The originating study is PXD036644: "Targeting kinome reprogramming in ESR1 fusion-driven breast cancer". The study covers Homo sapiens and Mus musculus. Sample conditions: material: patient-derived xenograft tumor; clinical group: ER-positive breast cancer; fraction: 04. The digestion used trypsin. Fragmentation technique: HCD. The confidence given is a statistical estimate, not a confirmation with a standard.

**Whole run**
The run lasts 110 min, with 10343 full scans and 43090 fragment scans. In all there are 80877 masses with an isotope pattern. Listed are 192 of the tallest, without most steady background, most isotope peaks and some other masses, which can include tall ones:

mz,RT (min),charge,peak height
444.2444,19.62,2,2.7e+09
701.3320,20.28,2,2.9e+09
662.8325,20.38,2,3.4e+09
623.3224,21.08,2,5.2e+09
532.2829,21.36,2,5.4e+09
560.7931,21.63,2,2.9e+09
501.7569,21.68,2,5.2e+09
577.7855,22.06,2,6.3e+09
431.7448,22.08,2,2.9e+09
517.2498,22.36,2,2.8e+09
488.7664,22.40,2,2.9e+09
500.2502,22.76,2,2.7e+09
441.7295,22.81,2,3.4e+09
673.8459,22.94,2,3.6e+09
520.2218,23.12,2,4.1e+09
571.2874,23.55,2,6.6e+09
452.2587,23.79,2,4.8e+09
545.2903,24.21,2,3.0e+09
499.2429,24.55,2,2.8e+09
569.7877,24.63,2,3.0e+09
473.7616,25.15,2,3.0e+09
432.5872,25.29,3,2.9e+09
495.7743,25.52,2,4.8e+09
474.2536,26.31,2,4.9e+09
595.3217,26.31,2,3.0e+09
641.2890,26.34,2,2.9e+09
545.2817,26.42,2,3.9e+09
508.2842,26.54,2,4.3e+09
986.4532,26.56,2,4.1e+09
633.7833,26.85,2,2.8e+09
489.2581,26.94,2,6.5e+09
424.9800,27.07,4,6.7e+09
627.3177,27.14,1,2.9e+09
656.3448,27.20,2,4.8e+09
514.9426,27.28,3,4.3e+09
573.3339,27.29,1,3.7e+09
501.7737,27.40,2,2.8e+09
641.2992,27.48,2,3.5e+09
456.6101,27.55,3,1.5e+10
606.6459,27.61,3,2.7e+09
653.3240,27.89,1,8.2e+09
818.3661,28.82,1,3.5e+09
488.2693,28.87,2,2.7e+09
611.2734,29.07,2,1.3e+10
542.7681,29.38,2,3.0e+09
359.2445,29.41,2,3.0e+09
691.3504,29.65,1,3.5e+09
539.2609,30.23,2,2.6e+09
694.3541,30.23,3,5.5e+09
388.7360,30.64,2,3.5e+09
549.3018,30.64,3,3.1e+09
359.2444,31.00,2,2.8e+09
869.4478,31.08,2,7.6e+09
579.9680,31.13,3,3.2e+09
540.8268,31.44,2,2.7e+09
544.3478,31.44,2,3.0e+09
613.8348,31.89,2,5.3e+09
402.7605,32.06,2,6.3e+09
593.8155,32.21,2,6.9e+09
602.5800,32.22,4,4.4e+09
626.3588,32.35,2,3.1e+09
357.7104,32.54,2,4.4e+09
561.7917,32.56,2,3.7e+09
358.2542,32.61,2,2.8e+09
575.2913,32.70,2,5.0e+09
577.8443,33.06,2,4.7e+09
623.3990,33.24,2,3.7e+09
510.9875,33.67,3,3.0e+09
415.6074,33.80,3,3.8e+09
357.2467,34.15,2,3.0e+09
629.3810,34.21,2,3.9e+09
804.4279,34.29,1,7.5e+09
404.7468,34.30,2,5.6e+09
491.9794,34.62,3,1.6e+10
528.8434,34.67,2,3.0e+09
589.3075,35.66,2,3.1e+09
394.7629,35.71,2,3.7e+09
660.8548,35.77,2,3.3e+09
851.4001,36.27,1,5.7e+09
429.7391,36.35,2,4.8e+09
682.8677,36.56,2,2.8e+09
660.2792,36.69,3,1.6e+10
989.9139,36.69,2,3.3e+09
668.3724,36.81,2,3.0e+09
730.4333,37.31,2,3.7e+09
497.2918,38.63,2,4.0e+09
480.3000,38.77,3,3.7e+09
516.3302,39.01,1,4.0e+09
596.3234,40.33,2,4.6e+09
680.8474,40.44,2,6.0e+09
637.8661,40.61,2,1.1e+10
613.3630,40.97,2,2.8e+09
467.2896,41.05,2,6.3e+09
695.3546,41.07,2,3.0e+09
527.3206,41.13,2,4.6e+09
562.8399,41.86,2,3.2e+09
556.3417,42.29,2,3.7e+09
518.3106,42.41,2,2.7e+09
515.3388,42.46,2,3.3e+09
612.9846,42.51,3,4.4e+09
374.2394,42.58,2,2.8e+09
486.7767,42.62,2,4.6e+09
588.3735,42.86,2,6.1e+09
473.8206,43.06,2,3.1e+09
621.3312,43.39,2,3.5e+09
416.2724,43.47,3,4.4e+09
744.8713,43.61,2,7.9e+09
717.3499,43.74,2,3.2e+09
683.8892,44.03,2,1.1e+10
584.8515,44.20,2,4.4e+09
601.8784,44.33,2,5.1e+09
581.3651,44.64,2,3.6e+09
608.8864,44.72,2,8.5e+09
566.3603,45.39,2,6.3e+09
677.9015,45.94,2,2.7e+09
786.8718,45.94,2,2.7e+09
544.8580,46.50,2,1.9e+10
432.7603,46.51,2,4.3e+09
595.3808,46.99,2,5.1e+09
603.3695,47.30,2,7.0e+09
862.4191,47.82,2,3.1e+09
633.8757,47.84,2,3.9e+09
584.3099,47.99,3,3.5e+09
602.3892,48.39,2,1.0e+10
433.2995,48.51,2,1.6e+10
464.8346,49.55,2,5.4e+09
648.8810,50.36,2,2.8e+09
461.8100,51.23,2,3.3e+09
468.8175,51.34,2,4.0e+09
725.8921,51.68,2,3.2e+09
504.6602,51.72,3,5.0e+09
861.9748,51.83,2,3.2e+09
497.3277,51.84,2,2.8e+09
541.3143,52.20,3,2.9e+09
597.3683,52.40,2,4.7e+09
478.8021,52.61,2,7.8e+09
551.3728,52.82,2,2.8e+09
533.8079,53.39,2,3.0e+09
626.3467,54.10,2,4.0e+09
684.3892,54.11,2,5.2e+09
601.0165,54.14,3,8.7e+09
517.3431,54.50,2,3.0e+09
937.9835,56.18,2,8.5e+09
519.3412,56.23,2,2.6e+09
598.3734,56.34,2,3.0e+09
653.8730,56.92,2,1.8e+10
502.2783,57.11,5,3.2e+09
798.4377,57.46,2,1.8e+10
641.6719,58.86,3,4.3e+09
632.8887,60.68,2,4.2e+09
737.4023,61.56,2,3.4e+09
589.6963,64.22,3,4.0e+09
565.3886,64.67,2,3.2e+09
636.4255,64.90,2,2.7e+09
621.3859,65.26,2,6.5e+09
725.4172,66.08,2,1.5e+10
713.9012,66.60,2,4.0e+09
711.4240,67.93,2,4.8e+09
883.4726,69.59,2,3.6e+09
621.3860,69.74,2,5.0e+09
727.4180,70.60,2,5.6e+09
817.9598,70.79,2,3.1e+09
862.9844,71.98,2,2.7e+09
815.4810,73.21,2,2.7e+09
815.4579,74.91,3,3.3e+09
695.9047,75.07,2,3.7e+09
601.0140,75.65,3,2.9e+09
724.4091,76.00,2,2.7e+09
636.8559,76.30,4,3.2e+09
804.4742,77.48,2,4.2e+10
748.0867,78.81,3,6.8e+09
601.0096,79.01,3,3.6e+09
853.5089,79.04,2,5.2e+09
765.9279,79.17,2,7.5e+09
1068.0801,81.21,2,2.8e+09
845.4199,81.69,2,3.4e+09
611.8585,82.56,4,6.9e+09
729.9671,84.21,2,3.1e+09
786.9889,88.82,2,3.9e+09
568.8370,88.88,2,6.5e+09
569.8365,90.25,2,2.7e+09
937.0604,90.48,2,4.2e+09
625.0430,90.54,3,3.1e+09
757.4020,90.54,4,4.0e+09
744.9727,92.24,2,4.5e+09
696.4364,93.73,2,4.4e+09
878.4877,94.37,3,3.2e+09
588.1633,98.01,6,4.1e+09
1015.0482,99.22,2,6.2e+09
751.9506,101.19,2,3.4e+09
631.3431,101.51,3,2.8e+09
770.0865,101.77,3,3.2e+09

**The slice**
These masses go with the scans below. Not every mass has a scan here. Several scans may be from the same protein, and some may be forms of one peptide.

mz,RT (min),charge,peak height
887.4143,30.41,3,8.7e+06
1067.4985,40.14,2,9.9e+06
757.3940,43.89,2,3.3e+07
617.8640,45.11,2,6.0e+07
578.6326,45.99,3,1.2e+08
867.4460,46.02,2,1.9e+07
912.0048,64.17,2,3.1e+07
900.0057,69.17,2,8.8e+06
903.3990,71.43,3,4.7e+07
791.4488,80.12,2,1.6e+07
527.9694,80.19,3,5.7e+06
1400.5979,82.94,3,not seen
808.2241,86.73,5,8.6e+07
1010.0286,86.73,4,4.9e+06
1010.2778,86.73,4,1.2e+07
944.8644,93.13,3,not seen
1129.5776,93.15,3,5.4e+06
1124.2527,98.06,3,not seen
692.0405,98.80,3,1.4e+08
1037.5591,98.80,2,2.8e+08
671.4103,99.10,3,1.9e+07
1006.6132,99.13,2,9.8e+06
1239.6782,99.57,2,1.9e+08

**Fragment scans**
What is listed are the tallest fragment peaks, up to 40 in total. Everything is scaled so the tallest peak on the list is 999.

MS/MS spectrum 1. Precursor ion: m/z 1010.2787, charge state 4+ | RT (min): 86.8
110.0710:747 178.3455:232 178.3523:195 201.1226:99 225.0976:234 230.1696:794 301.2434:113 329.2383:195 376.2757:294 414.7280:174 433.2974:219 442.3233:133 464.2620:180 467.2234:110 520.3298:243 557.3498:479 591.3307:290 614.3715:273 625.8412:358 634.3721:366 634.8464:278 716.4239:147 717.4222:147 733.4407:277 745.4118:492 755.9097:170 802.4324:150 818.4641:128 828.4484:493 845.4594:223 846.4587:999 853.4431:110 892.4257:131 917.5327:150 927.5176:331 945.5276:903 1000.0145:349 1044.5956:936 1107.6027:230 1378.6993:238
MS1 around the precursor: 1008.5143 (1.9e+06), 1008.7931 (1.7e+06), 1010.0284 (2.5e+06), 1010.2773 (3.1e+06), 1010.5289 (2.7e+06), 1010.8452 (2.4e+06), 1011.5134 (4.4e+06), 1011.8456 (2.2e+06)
ID: [+229.1629]-VLDGMTVVHSIELQATDGHDRPLTDC[+57.0215]TIVNSGK[+229.1629] via the M+1 peak
Confidence: secure
Not ruled out: none found
From: Peptidyl-prolyl cis-trans isomerase C (Ppic, P30412, Mus musculus)
Fragment ions: [(110.0710, "imm H"), (201.1226, "internal-TV"), (225.0976, "internal-HS"), (230.1696, "intact tag"), (301.2434, "a1"), (329.2383, "b1"), (376.2757, "y1"), (433.2974, "y2"), (442.3233, "b2"), (467.2234, "internal-HSIE"), (520.3298, "y3"), (557.3498, "b3"), (591.3307, "b9 2+"), (614.3715, "b4"), (625.8412, "b10-H2O 2+"), (634.3721, "y4"), (634.8464, "b10 2+"), (733.4407, "y5"), (745.4118, "b5"), (755.9097, "b12 2+"), (818.4641, "a6"), (828.4484, "b6-H2O"), (845.4594, "y13 2+"), (846.4587, "b6"), (917.5327, "a7"), (927.5176, "b7-H2O"), (945.5276, "b7"), (1000.0145, "y16 2+"), (1044.5956, "b8"), (1107.6027, "y8")]

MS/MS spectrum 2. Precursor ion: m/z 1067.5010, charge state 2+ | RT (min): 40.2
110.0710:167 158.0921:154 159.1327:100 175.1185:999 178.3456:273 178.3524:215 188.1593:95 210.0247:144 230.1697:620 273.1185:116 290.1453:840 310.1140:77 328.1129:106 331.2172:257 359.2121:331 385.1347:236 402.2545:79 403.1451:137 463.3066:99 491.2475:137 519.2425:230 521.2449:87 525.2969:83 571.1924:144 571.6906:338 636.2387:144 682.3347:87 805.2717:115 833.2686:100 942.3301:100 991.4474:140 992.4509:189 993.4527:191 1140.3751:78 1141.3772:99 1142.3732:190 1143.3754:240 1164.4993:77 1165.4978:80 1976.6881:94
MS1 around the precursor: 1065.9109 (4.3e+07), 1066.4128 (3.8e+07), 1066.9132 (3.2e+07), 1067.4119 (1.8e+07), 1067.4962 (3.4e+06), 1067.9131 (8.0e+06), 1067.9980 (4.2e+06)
ID: [+229.1629]-EGHETPMDIDSDDSK[+229.1629]
Confidence: uncertain
Not ruled out: none found
From: E3 ubiquitin-protein ligase DTX3L (DTX3L, Q8TDB6, Homo sapiens), if the peptide is right
Fragment ions: [(110.0710, "imm H"), (230.1697, "intact tag"), (331.2172, "a1"), (359.2121, "b1"), (463.3066, "y2"), (525.2969, "a3"), (682.3347, "b4"), (993.4527, "b7-H2O")]

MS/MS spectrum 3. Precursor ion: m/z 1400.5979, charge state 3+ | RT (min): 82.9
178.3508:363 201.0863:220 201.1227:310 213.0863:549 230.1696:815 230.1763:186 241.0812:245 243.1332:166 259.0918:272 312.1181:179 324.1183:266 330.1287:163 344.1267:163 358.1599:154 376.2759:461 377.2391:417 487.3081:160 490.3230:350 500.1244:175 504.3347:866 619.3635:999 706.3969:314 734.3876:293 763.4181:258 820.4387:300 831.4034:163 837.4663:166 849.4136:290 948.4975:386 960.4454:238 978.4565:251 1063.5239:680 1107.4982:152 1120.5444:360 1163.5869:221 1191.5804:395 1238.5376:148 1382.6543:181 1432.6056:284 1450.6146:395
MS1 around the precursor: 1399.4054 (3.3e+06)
ID: none found

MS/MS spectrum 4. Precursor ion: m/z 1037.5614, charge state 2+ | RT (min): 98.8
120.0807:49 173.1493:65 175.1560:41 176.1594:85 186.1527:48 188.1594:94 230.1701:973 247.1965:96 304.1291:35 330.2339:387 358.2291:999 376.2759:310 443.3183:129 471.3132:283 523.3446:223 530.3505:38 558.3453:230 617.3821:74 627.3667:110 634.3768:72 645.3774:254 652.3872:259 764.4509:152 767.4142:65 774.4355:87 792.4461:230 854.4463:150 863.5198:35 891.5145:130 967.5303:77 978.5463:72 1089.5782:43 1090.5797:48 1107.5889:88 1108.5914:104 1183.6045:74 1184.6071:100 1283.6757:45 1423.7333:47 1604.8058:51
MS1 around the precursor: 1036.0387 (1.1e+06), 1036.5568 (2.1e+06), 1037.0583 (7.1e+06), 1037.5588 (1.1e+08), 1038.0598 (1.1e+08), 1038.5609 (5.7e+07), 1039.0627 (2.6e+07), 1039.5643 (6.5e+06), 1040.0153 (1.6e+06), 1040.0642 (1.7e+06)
ID: [+229.1629]-QISSFVSEISDEFK[+229.1629]
Confidence: secure
Not ruled out: none found
From: Coatomer subunit gamma-2 (COPG2, Q9UBF2, Homo sapiens)
Fragment ions: [(120.0807, "imm F"), (230.1701, "intact tag"), (330.2339, "a1"), (358.2291, "b1"), (376.2759, "y1"), (443.3183, "a2"), (471.3132, "b2"), (523.3446, "y2"), (530.3505, "a3"), (558.3453, "b3"), (617.3821, "a4"), (627.3667, "b4-H2O"), (634.3768, "y3-H2O"), (645.3774, "b4"), (652.3872, "y3"), (764.4509, "a5"), (767.4142, "y4"), (774.4355, "b5-H2O"), (792.4461, "b5"), (854.4463, "y5"), (863.5198, "a6"), (891.5145, "b6"), (967.5303, "y6"), (978.5463, "b7"), (1089.5782, "b8-H2O"), (1090.5797, "b8-H2O isotope"), (1107.5889, "b8"), (1108.5914, "b8 isotope"), (1183.6045, "y8"), (1184.6071, "y8 isotope")]

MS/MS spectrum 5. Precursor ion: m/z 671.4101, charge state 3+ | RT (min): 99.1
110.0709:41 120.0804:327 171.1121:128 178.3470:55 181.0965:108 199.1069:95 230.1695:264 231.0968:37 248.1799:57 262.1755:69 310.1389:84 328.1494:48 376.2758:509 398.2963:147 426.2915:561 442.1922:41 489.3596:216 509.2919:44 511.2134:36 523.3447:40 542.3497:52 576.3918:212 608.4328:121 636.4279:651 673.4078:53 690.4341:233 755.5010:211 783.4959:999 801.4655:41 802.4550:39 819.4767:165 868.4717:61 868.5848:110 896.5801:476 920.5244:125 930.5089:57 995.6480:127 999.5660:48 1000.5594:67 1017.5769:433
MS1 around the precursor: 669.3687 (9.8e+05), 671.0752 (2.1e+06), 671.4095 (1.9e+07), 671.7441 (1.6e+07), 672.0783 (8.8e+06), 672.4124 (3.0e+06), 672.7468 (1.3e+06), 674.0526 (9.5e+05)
ID: [+229.1629]-PVPIFLVPTENSIK[+229.1629]
Confidence: secure
Not ruled out: none found
From: E3 ubiquitin-protein ligase DTX3L (DTX3L, Q8TDB6, Homo sapiens)
Fragment ions: [(120.0804, "imm F"), (171.1121, "internal-PT-CO"), (181.0965, "internal-PT-H2O"), (199.1069, "internal-PT"), (230.1695, "intact tag"), (231.0968, "internal-TE"), (310.1389, "internal-PTE-H2O"), (328.1494, "internal-PTE"), (376.2758, "y1"), (398.2963, "a2"), (426.2915, "b2"), (442.1922, "internal-PTEN"), (489.3596, "y2"), (509.2919, "y7 2+"), (523.3447, "b3"), (576.3918, "y3"), (608.4328, "a4"), (636.4279, "b4"), (673.4078, "y4-NH3"), (690.4341, "y4"), (755.5010, "a5"), (783.4959, "b5"), (801.4655, "y5-H2O"), (802.4550, "y5-NH3"), (819.4767, "y5"), (868.5848, "a6"), (896.5801, "b6"), (920.5244, "y6"), (995.6480, "b7"), (999.5660, "y7-H2O"), (1000.5594, "y7-NH3"), (1017.5769, "y7")]

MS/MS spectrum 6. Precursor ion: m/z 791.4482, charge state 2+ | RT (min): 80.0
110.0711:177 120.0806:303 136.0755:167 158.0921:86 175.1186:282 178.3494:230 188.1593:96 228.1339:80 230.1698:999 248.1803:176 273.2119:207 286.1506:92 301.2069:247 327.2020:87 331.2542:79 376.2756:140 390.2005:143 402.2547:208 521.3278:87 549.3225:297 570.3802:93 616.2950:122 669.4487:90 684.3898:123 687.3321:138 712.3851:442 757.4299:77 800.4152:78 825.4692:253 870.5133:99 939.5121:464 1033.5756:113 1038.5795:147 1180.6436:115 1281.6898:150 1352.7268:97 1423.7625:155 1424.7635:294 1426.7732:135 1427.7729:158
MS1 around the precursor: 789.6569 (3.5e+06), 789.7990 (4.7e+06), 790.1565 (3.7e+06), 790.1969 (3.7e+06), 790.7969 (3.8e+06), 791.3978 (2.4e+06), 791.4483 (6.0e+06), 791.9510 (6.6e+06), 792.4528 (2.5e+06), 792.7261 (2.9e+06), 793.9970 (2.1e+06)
ID: [+229.1629]-ATFYLNVLQQR
Confidence: secure
Not ruled out: none found
From: Coatomer subunit gamma-2 (COPG2, Q9UBF2, Homo sapiens)
Fragment ions: [(120.0806, "imm F"), (136.0755, "imm Y"), (158.0921, "y1-NH3"), (175.1186, "y1"), (228.1339, "internal-LN"), (230.1698, "intact tag"), (273.2119, "a1"), (286.1506, "y2-NH3"), (301.2069, "b1"), (327.2020, "internal-LNV"), (402.2547, "b2"), (521.3278, "a3"), (549.3225, "b3"), (684.3898, "a4"), (712.3851, "b4"), (757.4299, "y6"), (825.4692, "b5"), (870.5133, "y7"), (939.5121, "b6"), (1033.5756, "y8"), (1038.5795, "b7"), (1180.6436, "y9"), (1281.6898, "y10")]

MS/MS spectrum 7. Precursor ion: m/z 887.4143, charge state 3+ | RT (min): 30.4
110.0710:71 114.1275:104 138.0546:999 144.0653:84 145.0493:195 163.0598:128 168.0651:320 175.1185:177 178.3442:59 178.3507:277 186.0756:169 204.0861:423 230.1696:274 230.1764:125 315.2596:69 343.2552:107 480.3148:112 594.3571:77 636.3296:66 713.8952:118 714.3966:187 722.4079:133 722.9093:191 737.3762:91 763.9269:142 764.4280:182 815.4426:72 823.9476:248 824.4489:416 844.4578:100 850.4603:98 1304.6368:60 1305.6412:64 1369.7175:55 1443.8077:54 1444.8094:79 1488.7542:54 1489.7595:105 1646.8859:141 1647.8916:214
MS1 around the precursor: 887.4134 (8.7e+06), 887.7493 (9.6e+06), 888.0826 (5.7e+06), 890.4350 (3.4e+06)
ID: [+229.1629]-LHN[+1216.4229]LTTGTTTR
Confidence: probable
Not ruled out: none found
From: Tenascin-N (Tnn, Q80Z71, Mus musculus)
Fragment ions: [(110.0710, "imm H"), (138.0546, "oxonium HexNAc fragment"), (144.0653, "oxonium HexNAc fragment"), (168.0651, "oxonium HexNAc-2H2O"), (175.1185, "y1"), (186.0756, "oxonium HexNAc-H2O"), (204.0861, "oxonium HexNAc"), (230.1696, "intact tag"), (315.2596, "a1"), (343.2552, "b1"), (480.3148, "b2"), (594.3571, "b3"), (636.3296, "y6"), (722.4079, "Y0 2+"), (722.9093, "Y0 2+ isotope"), (737.3762, "y7"), (823.9476, "Y1 2+"), (824.4489, "Y1 2+ isotope"), (850.4603, "y8"), (1443.8077, "Y0"), (1444.8094, "Y0 isotope"), (1646.8859, "Y1"), (1647.8916, "Y1 isotope")]

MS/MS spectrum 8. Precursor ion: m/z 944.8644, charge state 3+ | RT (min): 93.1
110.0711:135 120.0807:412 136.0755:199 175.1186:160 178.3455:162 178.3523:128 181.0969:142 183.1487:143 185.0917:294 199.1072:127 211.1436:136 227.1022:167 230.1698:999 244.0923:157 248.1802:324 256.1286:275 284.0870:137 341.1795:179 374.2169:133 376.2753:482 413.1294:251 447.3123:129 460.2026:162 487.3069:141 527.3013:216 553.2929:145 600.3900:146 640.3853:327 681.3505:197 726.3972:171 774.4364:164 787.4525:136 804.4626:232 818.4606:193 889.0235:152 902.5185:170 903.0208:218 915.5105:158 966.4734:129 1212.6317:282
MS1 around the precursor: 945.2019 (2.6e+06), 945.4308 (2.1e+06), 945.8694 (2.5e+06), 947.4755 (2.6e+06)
ID: [+229.1629]-GEHQILVDEK[+229.1629]PVPIFLVPTEN
Confidence: probable
Not ruled out: none found
From: E3 ubiquitin-protein ligase DTX3L (DTX3L, Q8TDB6, Homo sapiens)
Fragment ions: [(110.0711, "imm H"), (120.0807, "imm F"), (230.1698, "intact tag"), (244.0923, "y2-H2O"), (341.1795, "b4 2+"), (460.2026, "y4"), (553.2929, "b3"), (681.3505, "b4"), (804.4626, "b10 2+"), (902.5185, "b12 2+"), (903.0208, "b12 2+ isotope")]

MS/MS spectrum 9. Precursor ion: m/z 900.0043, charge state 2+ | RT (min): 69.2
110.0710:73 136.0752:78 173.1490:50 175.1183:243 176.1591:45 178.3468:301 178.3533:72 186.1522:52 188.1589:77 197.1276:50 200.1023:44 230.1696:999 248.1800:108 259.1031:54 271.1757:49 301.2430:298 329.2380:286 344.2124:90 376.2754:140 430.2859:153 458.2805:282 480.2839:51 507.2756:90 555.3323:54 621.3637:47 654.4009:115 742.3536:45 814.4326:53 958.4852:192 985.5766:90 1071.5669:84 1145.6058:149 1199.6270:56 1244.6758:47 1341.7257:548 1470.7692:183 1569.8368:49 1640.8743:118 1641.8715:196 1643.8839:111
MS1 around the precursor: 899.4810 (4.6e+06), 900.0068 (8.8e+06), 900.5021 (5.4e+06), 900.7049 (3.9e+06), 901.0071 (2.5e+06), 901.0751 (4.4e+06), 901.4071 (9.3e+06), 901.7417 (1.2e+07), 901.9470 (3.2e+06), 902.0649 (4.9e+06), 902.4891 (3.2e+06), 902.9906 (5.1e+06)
ID: [+229.1629]-VEPVC[+57.0215]SGLQAQILR
Confidence: secure
Not ruled out: none found
From: MICOS complex subunit Mic25 (Chchd6, Q91VN4, Mus musculus)
Fragment ions: [(175.1183, "y1"), (197.1276, "internal-PV"), (200.1023, "internal-QA"), (230.1696, "intact tag"), (271.1757, "y2-NH3"), (301.2430, "a1"), (329.2380, "b1"), (430.2859, "a2"), (458.2805, "b2"), (555.3323, "b3"), (654.4009, "b4"), (814.4326, "b5"), (958.4852, "b7"), (985.5766, "y9"), (1071.5669, "b8"), (1145.6058, "y10"), (1199.6270, "b9"), (1244.6758, "y11"), (1341.7257, "y12"), (1470.7692, "y13")]

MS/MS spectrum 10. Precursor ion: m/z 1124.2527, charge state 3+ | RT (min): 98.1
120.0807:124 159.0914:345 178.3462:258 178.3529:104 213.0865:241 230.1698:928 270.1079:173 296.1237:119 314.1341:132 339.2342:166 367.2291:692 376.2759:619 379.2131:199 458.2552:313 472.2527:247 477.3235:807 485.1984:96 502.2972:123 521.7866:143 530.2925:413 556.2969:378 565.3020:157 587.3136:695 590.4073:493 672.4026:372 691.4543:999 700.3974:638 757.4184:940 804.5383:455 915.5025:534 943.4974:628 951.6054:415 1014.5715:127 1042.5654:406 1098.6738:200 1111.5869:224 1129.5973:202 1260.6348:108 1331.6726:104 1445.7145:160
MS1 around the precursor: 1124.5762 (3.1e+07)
ID: [+229.1629]-HYGIGWVSMANAGPDTNGSQFFITLTK[+229.1629]
Confidence: probable
Not ruled out: none found
From: Peptidyl-prolyl cis-trans isomerase C (Ppic, P30412, Mus musculus)
Fragment ions: [(120.0807, "imm F"), (159.0914, "imm W"), (213.0865, "internal-PD"), (230.1698, "intact tag"), (270.1079, "internal-GPD"), (296.1237, "internal-PDT-H2O"), (314.1341, "internal-PDT"), (339.2342, "a1"), (367.2291, "b1"), (376.2759, "y1"), (379.2131, "b5 2+"), (472.2527, "b6 2+"), (477.3235, "y2"), (485.1984, "internal-PDTNG"), (502.2972, "a2"), (521.7866, "b7 2+"), (530.2925, "b2"), (556.2969, "b8-H2O 2+"), (565.3020, "b8 2+"), (587.3136, "b3"), (590.4073, "y3"), (672.4026, "a4"), (691.4543, "y4"), (700.3974, "b4"), (757.4184, "b5"), (804.5383, "y5"), (915.5025, "a6"), (943.4974, "b6"), (951.6054, "y6"), (1014.5715, "a7"), (1042.5654, "b7"), (1098.6738, "y7"), (1111.5869, "b8-H2O"), (1129.5973, "b8"), (1260.6348, "b9"), (1331.6726, "b10"), (1445.7145, "b11")]

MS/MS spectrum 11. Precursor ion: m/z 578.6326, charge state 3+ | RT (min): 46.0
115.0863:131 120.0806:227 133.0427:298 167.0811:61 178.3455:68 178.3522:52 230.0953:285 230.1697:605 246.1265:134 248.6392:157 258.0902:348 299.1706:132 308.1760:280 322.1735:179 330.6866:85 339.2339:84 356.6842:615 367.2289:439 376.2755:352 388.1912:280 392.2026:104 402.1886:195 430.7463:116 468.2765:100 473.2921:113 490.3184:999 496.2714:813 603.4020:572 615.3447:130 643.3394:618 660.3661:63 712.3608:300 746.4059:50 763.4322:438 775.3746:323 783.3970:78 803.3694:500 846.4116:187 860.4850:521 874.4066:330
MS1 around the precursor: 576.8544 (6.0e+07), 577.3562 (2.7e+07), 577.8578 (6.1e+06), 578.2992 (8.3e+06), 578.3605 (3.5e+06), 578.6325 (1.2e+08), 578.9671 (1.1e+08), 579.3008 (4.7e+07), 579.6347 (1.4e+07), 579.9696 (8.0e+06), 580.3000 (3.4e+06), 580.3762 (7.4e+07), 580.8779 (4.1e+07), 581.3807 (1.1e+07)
ID: [+229.1629]-HEFC[+57.0215]APC[+57.0215]INK[+229.1629]
Confidence: secure
Not ruled out: none found
From: E3 ubiquitin-protein ligase DTX3L (DTX3L, Q8TDB6, Homo sapiens)
Fragment ions: [(120.0806, "imm F"), (133.0427, "imm C(cam)"), (230.0953, "internal-PC[+57.0215]-CO"), (230.1697, "intact tag"), (248.6392, "b2 2+"), (258.0902, "internal-PC[+57.0215]"), (322.1735, "b3 2+"), (339.2339, "a1"), (367.2289, "b1"), (376.2755, "y1"), (402.1886, "b4 2+"), (430.7463, "y5 2+"), (468.2765, "a2"), (473.2921, "y2-NH3"), (490.3184, "y2"), (496.2714, "b2"), (603.4020, "y3"), (615.3447, "a3"), (643.3394, "b3"), (746.4059, "y4-NH3"), (763.4322, "y4"), (775.3746, "a4"), (803.3694, "b4"), (846.4116, "a5"), (860.4850, "y5"), (874.4066, "b5")]

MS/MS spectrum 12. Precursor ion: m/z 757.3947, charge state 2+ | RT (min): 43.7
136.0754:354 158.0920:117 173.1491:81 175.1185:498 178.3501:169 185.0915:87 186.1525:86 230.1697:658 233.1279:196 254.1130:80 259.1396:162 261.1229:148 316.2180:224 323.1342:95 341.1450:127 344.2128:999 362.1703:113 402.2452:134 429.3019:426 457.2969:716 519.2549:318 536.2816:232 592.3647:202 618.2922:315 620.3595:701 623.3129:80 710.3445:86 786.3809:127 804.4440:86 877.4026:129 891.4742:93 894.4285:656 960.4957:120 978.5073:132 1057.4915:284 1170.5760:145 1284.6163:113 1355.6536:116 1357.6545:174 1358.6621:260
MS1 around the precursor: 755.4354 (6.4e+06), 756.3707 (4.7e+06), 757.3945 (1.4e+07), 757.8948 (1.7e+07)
ID: [+229.1629]-NLYPSSSPYTR
Confidence: secure
Not ruled out: none found
From: Protein SGT1 homolog (SUGT1, Q9Y2Z0, Homo sapiens)
Fragment ions: [(136.0754, "imm Y"), (158.0920, "y1-NH3"), (175.1185, "y1"), (185.0915, "internal-PS"), (230.1697, "intact tag"), (233.1279, "internal-YP-CO"), (259.1396, "y2-NH3"), (261.1229, "internal-YP"), (316.2180, "a1"), (344.2128, "b1"), (362.1703, "internal-PYT"), (429.3019, "a2"), (457.2969, "b2"), (519.2549, "y4-NH3"), (536.2816, "y4"), (592.3647, "a3"), (620.3595, "b3"), (623.3129, "y5"), (710.3445, "y6"), (804.4440, "b5"), (877.4026, "y8-NH3"), (891.4742, "b6"), (894.4285, "y8"), (960.4957, "b7-H2O"), (978.5073, "b7"), (1057.4915, "y9"), (1170.5760, "y10")]

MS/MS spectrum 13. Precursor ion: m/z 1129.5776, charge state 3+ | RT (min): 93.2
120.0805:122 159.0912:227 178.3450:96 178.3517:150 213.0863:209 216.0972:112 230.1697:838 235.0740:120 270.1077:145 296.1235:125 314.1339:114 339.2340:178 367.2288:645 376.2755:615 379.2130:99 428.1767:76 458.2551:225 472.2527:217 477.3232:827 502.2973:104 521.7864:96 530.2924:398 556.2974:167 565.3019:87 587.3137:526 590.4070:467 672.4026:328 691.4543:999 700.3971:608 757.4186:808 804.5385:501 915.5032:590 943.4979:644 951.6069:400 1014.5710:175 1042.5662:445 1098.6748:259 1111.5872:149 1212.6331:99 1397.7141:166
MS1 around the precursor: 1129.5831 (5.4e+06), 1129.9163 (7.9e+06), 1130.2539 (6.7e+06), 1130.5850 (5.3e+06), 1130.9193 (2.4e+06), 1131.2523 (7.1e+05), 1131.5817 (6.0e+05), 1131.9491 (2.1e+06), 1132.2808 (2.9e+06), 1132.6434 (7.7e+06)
Against scan 10, this peptide measures about 15.97 Da heavier. Recurring here: scan 10's b8 2+, y1, y2, y3, y4, y5, y6 and y7.
ID: [+229.1629]-HYGIGWVSM[+15.9949]ANAGPDTNGSQFFITLTK[+229.1629]
Confidence: favoured
Not ruled out: [+229.1629]-HYGIGWVSMANAGP[+15.9949]DTNGSQFFITLTK[+229.1629] (outside chance)
Localization is not certain.
From: Peptidyl-prolyl cis-trans isomerase C (Ppic, P30412, Mus musculus)
Fragment ions (best match): [(120.0805, "imm F"), (159.0912, "imm W"), (213.0863, "internal-PD"), (216.0972, "internal-TN"), (230.1697, "intact tag"), (235.0740, "internal-SM[+15.9949]"), (270.1077, "internal-GPD"), (296.1235, "internal-PDT-H2O"), (314.1339, "internal-PDT"), (339.2340, "a1"), (367.2288, "b1"), (376.2755, "y1"), (379.2130, "b5 2+"), (428.1767, "internal-PDTN"), (472.2527, "b6 2+"), (477.3232, "y2"), (502.2973, "a2"), (521.7864, "b7 2+"), (530.2924, "b2"), (556.2974, "b8-H2O 2+"), (565.3019, "b8 2+"), (587.3137, "b3"), (590.4070, "y3"), (672.4026, "a4"), (691.4543, "y4"), (700.3971, "b4"), (757.4186, "b5"), (804.5385, "y5"), (915.5032, "a6"), (943.4979, "b6"), (951.6069, "y6"), (1014.5710, "a7"), (1042.5662, "b7"), (1098.6748, "y7"), (1111.5872, "b8-H2O"), (1212.6331, "b9-CH4SO"), (1397.7141, "b11-CH4SO")]

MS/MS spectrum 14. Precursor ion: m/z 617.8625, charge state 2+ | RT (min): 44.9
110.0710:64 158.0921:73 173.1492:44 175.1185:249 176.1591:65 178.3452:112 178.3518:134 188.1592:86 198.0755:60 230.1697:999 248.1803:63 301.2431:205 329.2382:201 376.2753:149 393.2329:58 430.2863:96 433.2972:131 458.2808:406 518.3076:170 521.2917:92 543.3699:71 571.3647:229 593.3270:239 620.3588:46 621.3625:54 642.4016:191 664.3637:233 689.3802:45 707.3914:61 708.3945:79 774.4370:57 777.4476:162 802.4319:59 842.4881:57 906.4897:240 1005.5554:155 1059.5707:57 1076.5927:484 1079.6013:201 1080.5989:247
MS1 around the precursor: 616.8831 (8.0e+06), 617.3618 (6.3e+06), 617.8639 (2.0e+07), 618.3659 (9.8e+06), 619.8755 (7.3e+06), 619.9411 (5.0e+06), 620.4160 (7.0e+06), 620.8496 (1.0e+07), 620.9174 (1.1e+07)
ID: [+229.1629]-VELAC[+57.0215]GK[+229.1629]
Confidence: secure
Not ruled out: none found
From: N-acetylglucosamine-1-phosphotransferase subunit gamma (GNPTG, Q9UJJ9, Homo sapiens)
Fragment ions: [(230.1697, "intact tag"), (301.2431, "a1"), (329.2382, "b1"), (376.2753, "y1"), (430.2863, "a2"), (433.2972, "y2"), (458.2808, "b2"), (543.3699, "a3"), (571.3647, "b3"), (593.3270, "y3"), (642.4016, "b4"), (664.3637, "y4"), (774.4370, "a5"), (777.4476, "y5"), (802.4319, "b5"), (906.4897, "y6")]

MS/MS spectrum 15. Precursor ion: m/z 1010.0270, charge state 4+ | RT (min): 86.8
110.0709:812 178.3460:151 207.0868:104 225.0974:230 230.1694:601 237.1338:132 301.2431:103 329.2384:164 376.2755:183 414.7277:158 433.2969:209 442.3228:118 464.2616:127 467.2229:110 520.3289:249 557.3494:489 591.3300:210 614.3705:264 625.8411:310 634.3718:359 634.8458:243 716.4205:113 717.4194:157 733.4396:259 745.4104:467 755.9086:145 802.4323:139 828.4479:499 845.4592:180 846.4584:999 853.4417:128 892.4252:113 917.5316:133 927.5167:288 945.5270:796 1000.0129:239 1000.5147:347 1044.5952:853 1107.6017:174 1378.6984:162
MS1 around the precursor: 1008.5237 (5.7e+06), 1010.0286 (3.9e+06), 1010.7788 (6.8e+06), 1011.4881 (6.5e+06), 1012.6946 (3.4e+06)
ID: [+229.1629]-VLDGMTVVHSIELQATDGHDRPLTDC[+57.0215]TIVNSGK[+229.1629]
Confidence: secure
Not ruled out: none found
From: Peptidyl-prolyl cis-trans isomerase C (Ppic, P30412, Mus musculus)
Fragment ions: [(110.0709, "imm H"), (207.0868, "internal-HS-H2O"), (225.0974, "internal-HS"), (230.1694, "intact tag"), (237.1338, "internal-VH"), (301.2431, "a1"), (329.2384, "b1"), (376.2755, "y1"), (433.2969, "y2"), (442.3228, "b2"), (467.2229, "internal-HSIE"), (520.3289, "y3"), (557.3494, "b3"), (591.3300, "b9 2+"), (614.3705, "b4"), (625.8411, "b10-H2O 2+"), (634.3718, "y4"), (634.8458, "b10 2+"), (716.4205, "y5-NH3"), (717.4194, "a5"), (733.4396, "y5"), (745.4104, "b5"), (755.9086, "b12 2+"), (828.4479, "b6-H2O"), (845.4592, "y13 2+"), (846.4584, "b6"), (917.5316, "a7"), (927.5167, "b7-H2O"), (945.5270, "b7"), (1000.0129, "y16 2+"), (1000.5147, "y16 2+ isotope"), (1044.5952, "b8"), (1107.6017, "y8")]

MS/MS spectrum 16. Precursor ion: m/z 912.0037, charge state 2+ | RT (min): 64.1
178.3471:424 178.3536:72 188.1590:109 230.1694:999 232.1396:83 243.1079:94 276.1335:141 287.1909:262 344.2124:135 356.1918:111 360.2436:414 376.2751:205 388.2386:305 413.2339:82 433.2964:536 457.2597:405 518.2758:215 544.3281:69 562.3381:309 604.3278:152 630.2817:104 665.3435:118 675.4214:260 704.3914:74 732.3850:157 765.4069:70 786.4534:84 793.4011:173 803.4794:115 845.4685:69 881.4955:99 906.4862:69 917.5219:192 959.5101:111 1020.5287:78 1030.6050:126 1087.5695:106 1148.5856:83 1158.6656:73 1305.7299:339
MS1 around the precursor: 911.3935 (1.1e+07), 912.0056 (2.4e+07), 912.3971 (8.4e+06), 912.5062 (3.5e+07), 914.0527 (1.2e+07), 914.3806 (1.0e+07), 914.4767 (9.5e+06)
ID: not identified

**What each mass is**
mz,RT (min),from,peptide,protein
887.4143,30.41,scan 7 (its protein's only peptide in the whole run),[+229.1629]-LHN[+1216.4229]LTTGTTTR,Tnn (rests on one peptide)
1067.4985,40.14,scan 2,[+229.1629]-EGHETPMDIDSDDSK[+229.1629] (uncertain),"DTX3L, if the peptide is right"
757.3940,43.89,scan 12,[+229.1629]-NLYPSSSPYTR,SUGT1
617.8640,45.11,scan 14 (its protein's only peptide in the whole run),[+229.1629]-VELAC[+57.0215]GK[+229.1629],GNPTG (rests on one peptide)
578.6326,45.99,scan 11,[+229.1629]-HEFC[+57.0215]APC[+57.0215]INK[+229.1629],DTX3L
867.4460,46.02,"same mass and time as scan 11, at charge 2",[+229.1629]-HEFC[+57.0215]APC[+57.0215]INK[+229.1629],DTX3L
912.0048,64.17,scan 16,not assigned,-
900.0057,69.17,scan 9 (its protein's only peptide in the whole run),[+229.1629]-VEPVC[+57.0215]SGLQAQILR,Chchd6 (rests on one peptide)
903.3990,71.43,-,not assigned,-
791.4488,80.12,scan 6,[+229.1629]-ATFYLNVLQQR,COPG2
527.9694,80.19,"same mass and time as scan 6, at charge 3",[+229.1629]-ATFYLNVLQQR,COPG2
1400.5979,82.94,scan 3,not assigned,-
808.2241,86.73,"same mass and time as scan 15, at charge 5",[+229.1629]-VLDGMTVVHSIELQATDGHDRPLTDC[+57.0215]TIVNSGK[+229.1629],Ppic
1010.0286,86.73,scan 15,[+229.1629]-VLDGMTVVHSIELQATDGHDRPLTDC[+57.0215]TIVNSGK[+229.1629],Ppic
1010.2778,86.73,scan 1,[+229.1629]-VLDGMTVVHSIELQATDGHDRPLTDC[+57.0215]TIVNSGK[+229.1629] via the M+1 peak,Ppic
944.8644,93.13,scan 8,[+229.1629]-GEHQILVDEK[+229.1629]PVPIFLVPTEN,DTX3L
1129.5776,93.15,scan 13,[+229.1629]-HYGIGWVSM[+15.9949]ANAGPDTNGSQFFITLTK[+229.1629] (site uncertain),Ppic
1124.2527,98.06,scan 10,[+229.1629]-HYGIGWVSMANAGPDTNGSQFFITLTK[+229.1629],Ppic
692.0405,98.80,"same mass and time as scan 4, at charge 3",[+229.1629]-QISSFVSEISDEFK[+229.1629],COPG2
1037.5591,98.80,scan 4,[+229.1629]-QISSFVSEISDEFK[+229.1629],COPG2
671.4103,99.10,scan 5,[+229.1629]-PVPIFLVPTENSIK[+229.1629],DTX3L
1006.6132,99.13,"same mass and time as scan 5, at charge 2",[+229.1629]-PVPIFLVPTENSIK[+229.1629],DTX3L
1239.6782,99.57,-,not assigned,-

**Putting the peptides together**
- Scans 1, 10, 13 and 15: 2 peptides of Peptidyl-prolyl cis-trans isomerase C (Ppic, P30412, Mus musculus). These scans cover residues 126-152 and 166-198 of its 212 residues.
- Scans 4 and 6: 2 peptides of Coatomer subunit gamma-2 (COPG2, Q9UBF2, Homo sapiens). These scans cover residues 363-376 and 528-538 of its 871 residues.
- Scans 5, 8 and 11: 3 peptides of E3 ubiquitin-protein ligase DTX3L (DTX3L, Q8TDB6, Homo sapiens). These scans cover residues 71-94 and 579-588 of its 740 residues. Scan 2 may belong here too.